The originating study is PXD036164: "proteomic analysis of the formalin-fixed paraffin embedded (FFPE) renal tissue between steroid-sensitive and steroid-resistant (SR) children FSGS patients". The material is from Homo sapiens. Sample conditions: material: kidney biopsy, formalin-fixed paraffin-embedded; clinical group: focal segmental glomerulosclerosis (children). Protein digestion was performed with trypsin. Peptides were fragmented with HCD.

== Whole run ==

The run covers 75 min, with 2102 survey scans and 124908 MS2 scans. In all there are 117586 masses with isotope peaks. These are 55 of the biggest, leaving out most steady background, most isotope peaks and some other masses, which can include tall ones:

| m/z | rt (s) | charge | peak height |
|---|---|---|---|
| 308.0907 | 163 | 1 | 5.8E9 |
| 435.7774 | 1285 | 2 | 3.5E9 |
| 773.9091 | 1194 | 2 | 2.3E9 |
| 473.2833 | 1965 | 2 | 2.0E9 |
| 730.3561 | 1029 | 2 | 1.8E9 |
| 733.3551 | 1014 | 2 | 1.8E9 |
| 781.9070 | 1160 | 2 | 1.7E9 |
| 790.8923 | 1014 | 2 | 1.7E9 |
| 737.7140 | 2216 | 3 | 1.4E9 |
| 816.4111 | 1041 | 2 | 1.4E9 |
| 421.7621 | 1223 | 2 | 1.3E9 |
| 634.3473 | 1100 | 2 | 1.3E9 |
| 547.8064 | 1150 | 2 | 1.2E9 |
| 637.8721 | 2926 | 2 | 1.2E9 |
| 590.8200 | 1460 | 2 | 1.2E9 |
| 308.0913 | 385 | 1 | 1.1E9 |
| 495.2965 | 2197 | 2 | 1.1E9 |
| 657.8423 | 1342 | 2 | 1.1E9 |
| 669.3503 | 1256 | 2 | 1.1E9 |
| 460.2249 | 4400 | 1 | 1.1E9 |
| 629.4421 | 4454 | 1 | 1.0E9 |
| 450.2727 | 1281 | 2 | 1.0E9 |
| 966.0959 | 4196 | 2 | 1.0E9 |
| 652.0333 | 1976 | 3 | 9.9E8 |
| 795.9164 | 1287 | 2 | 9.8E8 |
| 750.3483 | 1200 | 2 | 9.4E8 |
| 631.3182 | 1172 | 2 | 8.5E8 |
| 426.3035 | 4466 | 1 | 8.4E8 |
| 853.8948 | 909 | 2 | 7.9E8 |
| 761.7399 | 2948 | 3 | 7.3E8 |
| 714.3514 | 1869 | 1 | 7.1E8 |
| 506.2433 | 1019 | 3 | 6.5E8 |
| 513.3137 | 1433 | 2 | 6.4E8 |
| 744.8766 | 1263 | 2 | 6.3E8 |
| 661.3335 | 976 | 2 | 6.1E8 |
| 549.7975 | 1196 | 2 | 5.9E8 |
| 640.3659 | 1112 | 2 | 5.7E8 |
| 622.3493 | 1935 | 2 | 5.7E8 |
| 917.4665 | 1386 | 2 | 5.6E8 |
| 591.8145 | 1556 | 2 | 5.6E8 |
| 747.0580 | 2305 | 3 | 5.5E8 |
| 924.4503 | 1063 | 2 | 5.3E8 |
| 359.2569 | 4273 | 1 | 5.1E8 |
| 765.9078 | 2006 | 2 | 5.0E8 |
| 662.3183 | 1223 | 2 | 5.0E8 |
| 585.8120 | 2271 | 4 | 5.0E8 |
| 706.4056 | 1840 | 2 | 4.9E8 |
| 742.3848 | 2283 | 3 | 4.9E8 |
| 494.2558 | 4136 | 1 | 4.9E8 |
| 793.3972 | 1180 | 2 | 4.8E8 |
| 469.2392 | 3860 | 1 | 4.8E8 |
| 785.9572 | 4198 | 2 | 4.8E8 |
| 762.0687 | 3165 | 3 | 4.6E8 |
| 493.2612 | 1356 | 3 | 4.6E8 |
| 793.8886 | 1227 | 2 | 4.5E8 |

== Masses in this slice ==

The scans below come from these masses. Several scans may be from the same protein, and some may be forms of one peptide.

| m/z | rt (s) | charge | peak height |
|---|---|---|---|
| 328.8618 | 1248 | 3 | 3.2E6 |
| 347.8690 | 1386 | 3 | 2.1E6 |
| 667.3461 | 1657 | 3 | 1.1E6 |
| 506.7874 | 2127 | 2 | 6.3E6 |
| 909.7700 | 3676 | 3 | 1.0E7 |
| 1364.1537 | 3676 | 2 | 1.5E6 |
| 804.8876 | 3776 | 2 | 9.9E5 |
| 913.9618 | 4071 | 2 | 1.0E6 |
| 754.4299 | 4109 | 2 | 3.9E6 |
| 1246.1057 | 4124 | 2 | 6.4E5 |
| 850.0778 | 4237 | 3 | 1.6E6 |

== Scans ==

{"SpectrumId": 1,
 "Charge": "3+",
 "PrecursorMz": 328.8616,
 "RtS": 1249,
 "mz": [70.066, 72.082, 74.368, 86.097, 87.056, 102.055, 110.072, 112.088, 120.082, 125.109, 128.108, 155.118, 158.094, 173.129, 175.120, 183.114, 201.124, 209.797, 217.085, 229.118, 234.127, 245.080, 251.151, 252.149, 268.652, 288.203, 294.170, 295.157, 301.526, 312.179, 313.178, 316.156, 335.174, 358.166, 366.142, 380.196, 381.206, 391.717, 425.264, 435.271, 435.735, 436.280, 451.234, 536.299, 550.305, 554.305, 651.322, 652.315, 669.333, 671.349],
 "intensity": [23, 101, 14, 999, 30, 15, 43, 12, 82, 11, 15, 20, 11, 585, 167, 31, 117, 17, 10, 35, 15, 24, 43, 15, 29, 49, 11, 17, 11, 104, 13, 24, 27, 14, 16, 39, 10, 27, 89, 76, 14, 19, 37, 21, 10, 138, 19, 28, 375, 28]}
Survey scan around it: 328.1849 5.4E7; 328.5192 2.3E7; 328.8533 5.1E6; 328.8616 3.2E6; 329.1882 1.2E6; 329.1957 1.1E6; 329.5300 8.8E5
Peak labels: [(175.120, "y1 +R"), (288.203, "y2 +L"), (435.271, "y3 +F"), (251.151, "b2 +LH"), (380.196, "b3 +E"), (451.234, "b4 +A"), (550.305, "b5 +V"), (158.094, "y1-NH3"), (72.082, "immonium V"), (86.097, "immonium L/I"), (102.055, "immonium E"), (110.072, "immonium H"), (112.088, "immonium R-NH3"), (120.082, "immonium F")]
Best candidate: LHEAVFLR
How sure: 99%
Protein: Aminoacylase-1 (ACY1, Q03154)

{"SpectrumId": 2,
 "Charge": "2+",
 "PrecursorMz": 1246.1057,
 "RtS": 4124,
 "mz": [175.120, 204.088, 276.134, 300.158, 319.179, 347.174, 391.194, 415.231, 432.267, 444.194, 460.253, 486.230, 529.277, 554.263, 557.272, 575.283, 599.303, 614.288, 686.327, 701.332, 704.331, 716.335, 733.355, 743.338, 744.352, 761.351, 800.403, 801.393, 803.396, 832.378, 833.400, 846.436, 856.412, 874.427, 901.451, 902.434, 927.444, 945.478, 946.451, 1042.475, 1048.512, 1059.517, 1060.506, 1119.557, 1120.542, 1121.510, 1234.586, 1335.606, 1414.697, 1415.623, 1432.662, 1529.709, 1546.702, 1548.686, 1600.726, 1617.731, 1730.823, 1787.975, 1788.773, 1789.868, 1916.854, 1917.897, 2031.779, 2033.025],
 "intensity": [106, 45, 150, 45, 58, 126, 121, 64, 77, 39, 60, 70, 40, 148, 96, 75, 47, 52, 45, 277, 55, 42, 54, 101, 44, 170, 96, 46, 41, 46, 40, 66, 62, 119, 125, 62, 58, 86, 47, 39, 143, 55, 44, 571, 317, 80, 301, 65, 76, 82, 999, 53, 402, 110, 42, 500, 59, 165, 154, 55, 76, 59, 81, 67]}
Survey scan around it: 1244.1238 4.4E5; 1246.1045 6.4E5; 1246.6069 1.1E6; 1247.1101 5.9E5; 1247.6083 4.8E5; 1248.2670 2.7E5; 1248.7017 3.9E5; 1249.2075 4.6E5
Peak labels: [(175.120, "y1 +R"), (391.194, "y3 +SE"), (554.263, "y4 +Y"), (701.332, "y5 +F"), (800.403, "y6 +V"), (901.451, "y7 +T"), (1048.512, "y8 +F"), (1119.557, "y9 +A"), (1234.586, "y10 +D"), (1335.606, "y11 +T"), (1432.662, "y12 +P"), (1546.702, "y13 +N"), (1617.731, "y14 +A"), (1730.823, "y15 +I"), (276.134, "b3 +AGF"), (347.174, "b4 +A"), (460.253, "b5 +L"), (575.283, "b6 +D"), (704.331, "b7 +E"), (761.351, "b8 +G"), (874.427, "b9 +I"), (945.478, "b10 +A"), (1059.517, "b11 +N"), (1414.697, "y12-H2O"), (1415.623, "y12-NH3"), (1529.709, "y13-NH3"), (1600.726, "y14-NH3"), (557.272, "b6-H2O"), (686.327, "b7-H2O"), (743.338, "b8-H2O"), (856.412, "b9-H2O"), (927.444, "b10-H2O"), (1042.475, "b11-NH3"), (319.179, "a4"), (733.355, "a8"), (846.436, "a9"), (300.158, "int. ALD")]
Best candidate: AGFALDEGIANPTDAFTVFYSER
How sure: 99%
Protein: Aminoacylase-1 (ACY1, Q03154)

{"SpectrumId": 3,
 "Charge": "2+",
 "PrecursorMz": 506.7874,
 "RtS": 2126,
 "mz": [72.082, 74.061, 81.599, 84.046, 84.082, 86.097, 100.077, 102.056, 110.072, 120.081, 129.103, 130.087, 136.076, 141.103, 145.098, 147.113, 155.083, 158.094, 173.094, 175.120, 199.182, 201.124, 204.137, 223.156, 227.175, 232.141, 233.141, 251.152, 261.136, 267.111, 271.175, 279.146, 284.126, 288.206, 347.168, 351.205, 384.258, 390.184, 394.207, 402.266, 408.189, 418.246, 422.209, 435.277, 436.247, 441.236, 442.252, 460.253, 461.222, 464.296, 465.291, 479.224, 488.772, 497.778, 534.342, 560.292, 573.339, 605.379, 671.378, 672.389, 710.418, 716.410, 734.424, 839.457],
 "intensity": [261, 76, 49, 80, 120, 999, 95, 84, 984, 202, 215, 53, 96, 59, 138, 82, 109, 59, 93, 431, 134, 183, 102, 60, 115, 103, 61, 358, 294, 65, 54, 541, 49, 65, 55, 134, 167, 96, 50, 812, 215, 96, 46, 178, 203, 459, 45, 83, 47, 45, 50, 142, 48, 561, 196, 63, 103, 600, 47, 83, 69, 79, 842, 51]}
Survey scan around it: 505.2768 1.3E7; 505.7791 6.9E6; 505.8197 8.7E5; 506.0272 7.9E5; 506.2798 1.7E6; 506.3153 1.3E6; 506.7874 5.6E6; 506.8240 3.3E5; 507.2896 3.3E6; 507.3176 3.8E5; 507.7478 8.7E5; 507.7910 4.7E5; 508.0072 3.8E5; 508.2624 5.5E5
Compared with scan 1, the neutral mass is about 28.00 Da heavier. The peaks in common include that scan's y1, y2 and y3. Shifted by that mass: scan 1's b2 to 279.146, b3 to 408.189, b4 to 479.224.
Peak labels: [(175.120, "y1 +R"), (288.206, "y2 +L"), (435.277, "y3 +F"), (534.342, "y4 +V"), (605.379, "y5 +A"), (734.424, "y6 +E"), (436.247, "y7++ +H"), (279.146, "b2 +[Formyl]-LH"), (408.189, "b3 +E"), (479.224, "b4 +A"), (158.094, "y1-NH3"), (271.175, "y2-NH3"), (418.246, "y3-NH3"), (716.410, "y6-H2O"), (261.136, "b2-H2O"), (461.222, "b4-H2O"), (251.152, "a2"), (497.778, "parent-H2O++"), (267.111, "int. HE"), (72.082, "immonium V"), (84.046, "immonium E-H2O"), (86.097, "immonium L/I"), (102.056, "immonium E"), (110.072, "immonium H"), (120.081, "immonium F")]
Best candidate: [Formyl]-LHEAVFLR
How sure: 90%
Protein: Aminoacylase-1 (ACY1, Q03154)

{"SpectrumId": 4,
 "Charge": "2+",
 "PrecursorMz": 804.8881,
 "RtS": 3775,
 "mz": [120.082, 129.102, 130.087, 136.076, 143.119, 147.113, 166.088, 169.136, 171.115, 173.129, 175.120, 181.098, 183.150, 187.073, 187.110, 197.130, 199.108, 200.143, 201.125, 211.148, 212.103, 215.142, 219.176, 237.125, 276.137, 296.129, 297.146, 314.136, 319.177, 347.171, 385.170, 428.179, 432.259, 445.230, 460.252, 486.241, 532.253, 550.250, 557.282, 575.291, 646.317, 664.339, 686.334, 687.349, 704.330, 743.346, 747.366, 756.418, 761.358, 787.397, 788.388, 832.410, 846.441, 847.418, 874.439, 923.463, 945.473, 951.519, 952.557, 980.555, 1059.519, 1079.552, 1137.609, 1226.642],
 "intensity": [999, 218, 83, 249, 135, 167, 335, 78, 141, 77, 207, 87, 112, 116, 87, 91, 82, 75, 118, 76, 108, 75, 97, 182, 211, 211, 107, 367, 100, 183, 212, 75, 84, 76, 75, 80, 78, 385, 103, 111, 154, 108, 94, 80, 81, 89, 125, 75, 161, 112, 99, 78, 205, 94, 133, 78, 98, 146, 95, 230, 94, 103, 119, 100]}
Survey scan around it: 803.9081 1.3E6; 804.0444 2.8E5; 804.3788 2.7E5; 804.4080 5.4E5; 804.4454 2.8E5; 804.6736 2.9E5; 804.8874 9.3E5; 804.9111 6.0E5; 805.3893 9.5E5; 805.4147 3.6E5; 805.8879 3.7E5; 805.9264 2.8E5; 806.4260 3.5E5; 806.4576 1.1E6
Against scan 2, the neutral mass is about 882.44 Da lighter. Shared peaks include scan 2's b4, b5, b6, b7, b8, b9, b10 and b11. Moved by the same mass: that scan's y9 to 237.125 (y2 here).
Peak labels: [(166.088, "y1 +F"), (237.125, "y2 +A"), (550.250, "y5 +PTD"), (276.137, "b3 +AGF"), (347.171, "b4 +A"), (460.252, "b5 +L"), (575.291, "b6 +D"), (704.330, "b7 +E"), (761.358, "b8 +G"), (874.439, "b9 +I"), (945.473, "b10 +A"), (1059.519, "b11 +N"), (532.253, "y5-H2O"), (557.282, "b6-H2O"), (743.346, "b8-H2O"), (319.177, "a4"), (846.441, "a9"), (296.129, "int. PTD-H2O"), (314.136, "int. PTD"), (428.179, "int. NPTD"), (120.082, "immonium F")]
Best candidate: AGFALDEGIANPTDAF
How sure: 99%
Protein: Aminoacylase-1 (ACY1, Q03154)

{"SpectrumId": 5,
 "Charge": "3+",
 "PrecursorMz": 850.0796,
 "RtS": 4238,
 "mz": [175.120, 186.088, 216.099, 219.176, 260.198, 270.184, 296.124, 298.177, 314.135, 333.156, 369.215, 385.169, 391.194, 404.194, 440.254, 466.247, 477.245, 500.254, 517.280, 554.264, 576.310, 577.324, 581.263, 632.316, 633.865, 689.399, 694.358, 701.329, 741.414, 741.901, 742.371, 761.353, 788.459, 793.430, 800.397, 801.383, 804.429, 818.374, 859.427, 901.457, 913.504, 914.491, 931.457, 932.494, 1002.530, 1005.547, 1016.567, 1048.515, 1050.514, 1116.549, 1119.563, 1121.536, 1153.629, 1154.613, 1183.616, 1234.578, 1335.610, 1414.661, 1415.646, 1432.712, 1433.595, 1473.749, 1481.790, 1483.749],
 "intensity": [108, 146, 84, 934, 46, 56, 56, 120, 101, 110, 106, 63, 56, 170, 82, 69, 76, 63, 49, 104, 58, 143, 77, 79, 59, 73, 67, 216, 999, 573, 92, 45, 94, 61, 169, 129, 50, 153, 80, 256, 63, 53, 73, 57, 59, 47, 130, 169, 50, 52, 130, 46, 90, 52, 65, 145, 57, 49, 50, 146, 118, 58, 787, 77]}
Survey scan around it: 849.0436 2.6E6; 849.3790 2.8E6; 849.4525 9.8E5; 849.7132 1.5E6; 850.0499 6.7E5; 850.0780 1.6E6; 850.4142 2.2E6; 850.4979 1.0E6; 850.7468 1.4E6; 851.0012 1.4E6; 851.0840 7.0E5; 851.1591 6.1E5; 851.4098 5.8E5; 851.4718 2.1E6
Relative to scan 2, this peptide measures about 57.02 Da heavier. The peaks in common include scan 2's y4, y5, y6, y7, y8, y9, y10 and y11. Shifted by that mass: scan 2's b3 to 333.156, b4 to 404.194, b5 to 517.280, b6 to 632.316, b7 to 761.353.
Peak labels: [(175.120, "y1 +R"), (391.194, "y3 +SE"), (554.264, "y4 +Y"), (701.329, "y5 +F"), (800.397, "y6 +V"), (901.457, "y7 +T"), (1048.515, "y8 +F"), (1119.563, "y9 +A"), (1234.578, "y10 +D"), (1335.610, "y11 +T"), (186.088, "b2 +[Carbamidomethyl]-AG"), (333.156, "b3 +F"), (404.194, "b4 +A"), (517.280, "b5 +L"), (632.316, "b6 +D"), (761.353, "b7 +E"), (818.374, "b8 +G"), (931.457, "b9 +I"), (1116.549, "b11 +AN"), (1414.661, "y12-H2O"), (1415.646, "y12-NH3"), (296.124, "int. PTD-H2O"), (314.135, "int. PTD")]
Best candidate: [Carbamidomethyl]-AGFALDEGIANPTDAFTVFYSER
How sure: 70%
Protein: Aminoacylase-1 (ACY1, Q03154), if the peptide is right

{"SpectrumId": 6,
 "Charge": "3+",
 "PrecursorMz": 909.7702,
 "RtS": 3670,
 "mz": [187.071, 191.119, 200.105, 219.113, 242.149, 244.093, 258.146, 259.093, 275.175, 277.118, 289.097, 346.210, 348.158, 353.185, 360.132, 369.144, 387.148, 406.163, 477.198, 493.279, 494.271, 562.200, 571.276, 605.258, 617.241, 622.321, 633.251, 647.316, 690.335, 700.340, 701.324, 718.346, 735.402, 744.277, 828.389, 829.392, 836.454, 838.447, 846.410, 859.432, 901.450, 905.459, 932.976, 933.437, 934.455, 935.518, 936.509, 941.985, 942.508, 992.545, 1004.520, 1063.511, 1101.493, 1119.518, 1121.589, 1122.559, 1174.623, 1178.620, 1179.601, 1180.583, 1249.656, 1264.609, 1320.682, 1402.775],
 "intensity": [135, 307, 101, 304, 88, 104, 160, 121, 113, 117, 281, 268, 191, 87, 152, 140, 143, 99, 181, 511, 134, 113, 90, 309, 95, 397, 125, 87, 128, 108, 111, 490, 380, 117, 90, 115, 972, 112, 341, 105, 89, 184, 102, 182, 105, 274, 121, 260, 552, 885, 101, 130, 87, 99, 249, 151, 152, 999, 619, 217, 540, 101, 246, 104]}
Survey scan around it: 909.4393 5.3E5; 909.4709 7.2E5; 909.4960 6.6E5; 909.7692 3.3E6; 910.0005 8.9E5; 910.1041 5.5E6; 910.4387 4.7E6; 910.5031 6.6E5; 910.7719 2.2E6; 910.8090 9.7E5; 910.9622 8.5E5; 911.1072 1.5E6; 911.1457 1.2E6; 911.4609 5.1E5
Peak labels: [(275.175, "y2 +QK"), (346.210, "y3 +A"), (493.279, "y4 +F"), (622.321, "y5 +E"), (735.402, "y6 +L"), (836.454, "y7 +T"), (935.518, "y8 +V"), (992.545, "y9 +G"), (1121.589, "y10 +E"), (1178.620, "y11 +G"), (1249.656, "y12 +A"), (1320.682, "y13 +A"), (219.113, "b2 +AF"), (348.158, "b3 +E"), (477.198, "b4 +E"), (605.258, "b5 +Q"), (718.346, "b6 +L"), (846.410, "b7 +Q"), (933.437, "b8 +S"), (1119.518, "b9 +W"), (258.146, "y2-NH3"), (700.340, "b6-H2O"), (701.324, "b6-NH3"), (828.389, "b7-H2O"), (1101.493, "b9-H2O"), (191.119, "a2"), (187.071, "int. GE"), (200.105, "int. QA"), (242.149, "int. QL"), (244.093, "int. GEG"), (259.093, "int. EE"), (277.118, "int. FE"), (289.097, "int. C[Carbamidomethyl]Q"), (360.132, "int. C[Carbamidomethyl]QA"), (406.163, "int. FEE")]
Best candidate: AFEEQLQSWC[Carbamidomethyl]QAAGEGVTLEFAQK
How sure: 99%
Protein: Aminoacylase-1 (ACY1, Q03154)

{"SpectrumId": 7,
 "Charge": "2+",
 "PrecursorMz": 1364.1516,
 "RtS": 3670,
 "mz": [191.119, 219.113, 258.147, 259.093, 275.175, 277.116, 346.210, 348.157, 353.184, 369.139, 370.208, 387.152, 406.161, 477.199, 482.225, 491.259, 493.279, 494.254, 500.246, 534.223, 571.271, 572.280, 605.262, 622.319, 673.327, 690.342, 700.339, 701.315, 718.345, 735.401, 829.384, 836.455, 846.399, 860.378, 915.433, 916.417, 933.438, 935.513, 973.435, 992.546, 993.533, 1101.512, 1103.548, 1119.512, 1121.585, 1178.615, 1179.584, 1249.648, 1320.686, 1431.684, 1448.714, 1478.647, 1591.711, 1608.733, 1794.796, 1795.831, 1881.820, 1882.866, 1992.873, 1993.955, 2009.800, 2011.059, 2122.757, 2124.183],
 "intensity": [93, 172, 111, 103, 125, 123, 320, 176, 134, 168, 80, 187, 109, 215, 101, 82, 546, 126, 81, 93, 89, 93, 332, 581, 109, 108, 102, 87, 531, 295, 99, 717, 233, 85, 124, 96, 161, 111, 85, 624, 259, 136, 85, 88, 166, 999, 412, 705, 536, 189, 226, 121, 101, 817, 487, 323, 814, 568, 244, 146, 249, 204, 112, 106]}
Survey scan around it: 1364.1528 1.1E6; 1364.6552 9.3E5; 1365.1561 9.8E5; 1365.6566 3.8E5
Same neutral mass as scan 6, at another charge and at about the same time. Recurring here: that scan's y6, y7, y8, y9, y10, y11, y12 and y13.
Peak labels: [(275.175, "y2 +QK"), (346.210, "y3 +A"), (493.279, "y4 +F"), (622.319, "y5 +E"), (735.401, "y6 +L"), (836.455, "y7 +T"), (935.513, "y8 +V"), (992.546, "y9 +G"), (1121.585, "y10 +E"), (1178.615, "y11 +G"), (1249.648, "y12 +A"), (1320.686, "y13 +A"), (219.113, "b2 +AF"), (348.157, "b3 +E"), (477.199, "b4 +E"), (605.262, "b5 +Q"), (718.345, "b6 +L"), (846.399, "b7 +Q"), (933.438, "b8 +S"), (1119.512, "b9 +W"), (1478.647, "b12 +C[Carbamidomethyl]QA"), (1992.873, "b18"), (258.147, "y2-NH3"), (700.339, "b6-H2O"), (701.315, "b6-NH3"), (829.384, "b7-NH3"), (915.433, "b8-H2O"), (916.417, "b8-NH3"), (1101.512, "b9-H2O"), (191.119, "a2"), (259.093, "int. EE"), (369.139, "int. EEQ-H2O"), (370.208, "int. QLQ"), (387.152, "int. EEQ"), (406.161, "int. FEE"), (534.223, "int. FEEQ")]
Best candidate: AFEEQLQSWC[Carbamidomethyl]QAAGEGVTLEFAQK
How sure: 99%
Protein: Aminoacylase-1 (ACY1, Q03154)

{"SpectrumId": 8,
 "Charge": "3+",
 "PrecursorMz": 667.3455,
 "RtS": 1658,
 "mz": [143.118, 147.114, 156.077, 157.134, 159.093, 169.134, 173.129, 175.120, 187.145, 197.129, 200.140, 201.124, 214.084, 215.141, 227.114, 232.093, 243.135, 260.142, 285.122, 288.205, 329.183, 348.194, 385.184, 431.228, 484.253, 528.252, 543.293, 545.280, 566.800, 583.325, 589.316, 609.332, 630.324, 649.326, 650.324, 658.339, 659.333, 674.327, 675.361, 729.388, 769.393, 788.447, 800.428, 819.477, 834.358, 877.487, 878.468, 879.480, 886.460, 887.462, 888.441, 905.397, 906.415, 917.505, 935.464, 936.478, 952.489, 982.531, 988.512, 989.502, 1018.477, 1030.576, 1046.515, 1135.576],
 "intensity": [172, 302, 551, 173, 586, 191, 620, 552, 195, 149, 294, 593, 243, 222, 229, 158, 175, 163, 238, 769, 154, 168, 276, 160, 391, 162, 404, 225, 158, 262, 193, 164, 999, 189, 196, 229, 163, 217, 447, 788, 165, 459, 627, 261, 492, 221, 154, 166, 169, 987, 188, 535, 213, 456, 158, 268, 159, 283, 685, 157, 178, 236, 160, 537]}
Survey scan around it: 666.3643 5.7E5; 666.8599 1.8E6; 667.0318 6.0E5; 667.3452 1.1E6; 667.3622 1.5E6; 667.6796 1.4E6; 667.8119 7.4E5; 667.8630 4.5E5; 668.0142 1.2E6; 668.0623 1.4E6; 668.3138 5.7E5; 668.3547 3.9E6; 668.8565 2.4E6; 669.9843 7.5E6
Peak labels: [(175.120, "y1 +R"), (545.280, "y4 +NQQ"), (674.327, "y5 +E"), (834.358, "y6 +C[Carbamidomethyl]"), (905.397, "y7 +A"), (1018.477, "y8 +L"), (201.124, "b2 +IS"), (609.332, "b6"), (819.477, "b8 +PL"), (982.531, "b9 +Y"), (528.252, "y4-NH3"), (935.464, "y16-NH3++"), (173.129, "a2"), (348.194, "int. YLA")]
Best candidate: ISHLGTPLYLAC[Carbamidomethyl]ENQQR
How sure: 99%
Protein: Ankyrin repeat and SOCS box protein 9 (ASB9, Q96DX5)

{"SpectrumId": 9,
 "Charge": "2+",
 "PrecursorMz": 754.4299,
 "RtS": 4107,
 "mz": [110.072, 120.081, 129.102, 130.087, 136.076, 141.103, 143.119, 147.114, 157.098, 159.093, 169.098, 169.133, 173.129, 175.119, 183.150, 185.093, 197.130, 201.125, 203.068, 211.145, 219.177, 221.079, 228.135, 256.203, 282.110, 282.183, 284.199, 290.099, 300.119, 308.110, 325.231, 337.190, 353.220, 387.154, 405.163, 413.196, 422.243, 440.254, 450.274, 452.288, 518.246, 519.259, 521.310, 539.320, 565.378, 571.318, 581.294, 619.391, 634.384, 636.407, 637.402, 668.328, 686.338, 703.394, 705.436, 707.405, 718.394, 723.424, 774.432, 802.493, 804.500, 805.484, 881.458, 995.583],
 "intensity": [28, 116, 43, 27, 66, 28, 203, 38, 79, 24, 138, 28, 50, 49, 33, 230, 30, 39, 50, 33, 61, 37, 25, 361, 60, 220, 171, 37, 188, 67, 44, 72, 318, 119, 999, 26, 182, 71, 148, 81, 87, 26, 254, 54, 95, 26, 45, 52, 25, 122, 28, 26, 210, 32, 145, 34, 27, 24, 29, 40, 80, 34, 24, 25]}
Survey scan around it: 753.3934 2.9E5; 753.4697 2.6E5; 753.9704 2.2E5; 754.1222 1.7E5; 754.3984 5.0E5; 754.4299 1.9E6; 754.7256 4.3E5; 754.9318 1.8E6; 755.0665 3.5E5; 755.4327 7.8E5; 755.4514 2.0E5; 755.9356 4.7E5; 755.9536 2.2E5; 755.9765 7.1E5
Peak labels: [(221.079, "y2 +DS"), (308.110, "y3 +S"), (405.163, "y4 +P"), (518.246, "y5 +L"), (686.338, "y7 +PA"), (284.199, "b2 +[Carbamidomethyl]-LL"), (452.288, "b4 +PA"), (565.378, "b5 +L"), (636.407, "b6 +A"), (203.068, "y2-H2O"), (290.099, "y3-H2O"), (387.154, "y4-H2O"), (668.328, "y7-H2O"), (705.436, "b7-H2O"), (804.500, "b8-H2O"), (143.119, "a1"), (256.203, "a2"), (141.103, "int. PA-CO"), (157.098, "int. PS-CO"), (169.098, "int. PA"), (169.133, "int. VP-CO"), (183.150, "int. LP-CO"), (185.093, "int. PS"), (197.130, "int. VP"), (211.145, "int. LP"), (282.110, "int. PSD-H2O"), (282.183, "int. LPA"), (300.119, "int. PSD"), (353.220, "int. PALA"), (440.254, "int. PALAS"), (539.320, "int. PALASV"), (581.294, "int. PALPSD")]
Best candidate: [Carbamidomethyl]-LLPALASVPALPSDS
How sure: 70%
Protein: Aminoacylase-1 (ACY1, Q03154), if the peptide is right

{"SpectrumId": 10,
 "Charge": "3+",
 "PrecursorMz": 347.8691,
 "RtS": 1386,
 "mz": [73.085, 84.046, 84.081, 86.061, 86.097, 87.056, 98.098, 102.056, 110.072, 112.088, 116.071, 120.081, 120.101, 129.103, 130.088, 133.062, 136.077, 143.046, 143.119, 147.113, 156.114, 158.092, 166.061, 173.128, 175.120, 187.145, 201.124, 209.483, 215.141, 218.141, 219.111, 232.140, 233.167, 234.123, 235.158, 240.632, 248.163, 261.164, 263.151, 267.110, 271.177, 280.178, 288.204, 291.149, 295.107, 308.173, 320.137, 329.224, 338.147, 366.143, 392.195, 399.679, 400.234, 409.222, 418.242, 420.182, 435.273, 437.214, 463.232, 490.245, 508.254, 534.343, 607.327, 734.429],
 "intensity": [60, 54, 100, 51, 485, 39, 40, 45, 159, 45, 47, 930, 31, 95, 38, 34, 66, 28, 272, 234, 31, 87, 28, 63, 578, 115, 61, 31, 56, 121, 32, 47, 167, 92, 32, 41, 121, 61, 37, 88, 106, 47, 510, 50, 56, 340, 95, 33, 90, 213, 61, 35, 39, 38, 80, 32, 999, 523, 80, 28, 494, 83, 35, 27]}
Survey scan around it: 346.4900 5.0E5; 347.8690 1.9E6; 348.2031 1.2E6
Relative to scan 1, the neutral mass is about 57.02 Da heavier. The peaks in common include scan 1's y1, y2 and y3. Shifted by that mass: that scan's b2 to 308.173, b3 to 437.214, b4 to 508.254, b5 to 607.327.
Peak labels: [(175.120, "y1 +R"), (288.204, "y2 +L"), (435.273, "y3 +F"), (218.141, "y3++"), (534.343, "y4 +V"), (734.429, "y6 +EA"), (308.173, "b2 +[Carbamidomethyl]-LH"), (437.214, "b3 +E"), (219.111, "b3++"), (508.254, "b4 +A"), (607.327, "b5 +V"), (158.092, "y1-NH3"), (271.177, "y2-NH3"), (418.242, "y3-NH3"), (490.245, "b4-H2O"), (143.119, "a1"), (280.178, "a2"), (409.222, "a3"), (267.110, "int. HE"), (320.137, "int. HEA-H2O"), (338.147, "int. HEA"), (84.046, "immonium E-H2O"), (86.097, "immonium L/I"), (102.056, "immonium E"), (110.072, "immonium H"), (112.088, "immonium R-NH3"), (120.081, "immonium F")]
Best candidate: [Carbamidomethyl]-LHEAVFLR
How sure: 50%
Alternatives: LH[Carbamidomethyl]EAVFLR 20%
The site of the modification is ambiguous.
Protein: Aminoacylase-1 (ACY1, Q03154), if the peptide is right

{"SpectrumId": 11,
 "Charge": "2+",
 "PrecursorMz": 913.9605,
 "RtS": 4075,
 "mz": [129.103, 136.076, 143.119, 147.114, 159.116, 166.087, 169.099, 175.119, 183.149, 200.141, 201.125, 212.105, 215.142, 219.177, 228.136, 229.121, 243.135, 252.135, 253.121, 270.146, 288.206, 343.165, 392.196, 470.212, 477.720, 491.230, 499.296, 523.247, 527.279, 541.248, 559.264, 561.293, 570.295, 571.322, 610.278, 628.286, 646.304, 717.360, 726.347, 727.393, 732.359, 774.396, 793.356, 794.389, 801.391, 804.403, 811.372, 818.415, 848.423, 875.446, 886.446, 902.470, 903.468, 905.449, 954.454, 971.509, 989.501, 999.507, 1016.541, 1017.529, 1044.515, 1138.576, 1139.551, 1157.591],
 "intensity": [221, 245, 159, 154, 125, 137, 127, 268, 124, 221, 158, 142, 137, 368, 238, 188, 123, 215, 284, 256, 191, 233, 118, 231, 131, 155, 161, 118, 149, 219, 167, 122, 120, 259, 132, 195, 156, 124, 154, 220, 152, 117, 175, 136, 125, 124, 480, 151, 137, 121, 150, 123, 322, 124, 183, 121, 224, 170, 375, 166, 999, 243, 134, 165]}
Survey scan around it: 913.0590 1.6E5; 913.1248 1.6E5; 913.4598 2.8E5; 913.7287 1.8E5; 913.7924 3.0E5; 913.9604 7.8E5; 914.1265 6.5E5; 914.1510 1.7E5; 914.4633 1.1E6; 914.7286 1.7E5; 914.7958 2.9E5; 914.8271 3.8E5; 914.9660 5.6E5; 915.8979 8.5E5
Peak labels: [(166.087, "y1 +F"), (253.121, "y2 +S"), (811.372, "y8"), (243.135, "b2 +LE"), (527.279, "b6"), (804.403, "b8 +YN"), (903.468, "b9 +V"), (1016.541, "b10 +I"), (793.356, "y8-H2O"), (886.446, "b9-NH3"), (999.507, "b10-NH3"), (215.142, "a2"), (905.449, "parent-NH3++"), (228.136, "int. GVA"), (252.135, "int. PAT-H2O"), (270.146, "int. PAT"), (343.165, "int. EGGV"), (136.076, "immonium Y")]
Best candidate: LEGGVAYNVIPATMSASF
How sure: 90%
Protein: Aminoacylase-1 (ACY1, Q03154)

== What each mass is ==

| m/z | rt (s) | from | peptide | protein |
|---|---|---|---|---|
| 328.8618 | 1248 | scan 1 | LHEAVFLR | ACY1 |
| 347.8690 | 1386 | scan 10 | [Carbamidomethyl]-LHEAVFLR (uncertain) | ACY1, if the peptide is right |
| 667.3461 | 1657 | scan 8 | ISHLGTPLYLAC[Carbamidomethyl]ENQQR | ASB9 |
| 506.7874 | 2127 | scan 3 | [Formyl]-LHEAVFLR | ACY1 |
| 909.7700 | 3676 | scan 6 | AFEEQLQSWC[Carbamidomethyl]QAAGEGVTLEFAQK | ACY1 |
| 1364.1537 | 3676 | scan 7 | AFEEQLQSWC[Carbamidomethyl]QAAGEGVTLEFAQK | ACY1 |
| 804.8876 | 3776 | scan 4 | AGFALDEGIANPTDAF | ACY1 |
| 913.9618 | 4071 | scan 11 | LEGGVAYNVIPATMSASF | ACY1 |
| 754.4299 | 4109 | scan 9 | [Carbamidomethyl]-LLPALASVPALPSDS (uncertain) | ACY1, if the peptide is right |
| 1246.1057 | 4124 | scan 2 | AGFALDEGIANPTDAFTVFYSER | ACY1 |
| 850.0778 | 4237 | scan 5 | [Carbamidomethyl]-AGFALDEGIANPTDAFTVFYSER (uncertain) | ACY1, if the peptide is right |

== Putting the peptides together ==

- Scans 1, 2, 3, 4, 6, 7 and 11: 5 peptides of Aminoacylase-1 (ACY1, Q03154). These scans cover residues 169-191, 256-273, 285-308 and 379-386 of its 408 residues. Scans 5, 9 and 10 may belong here too.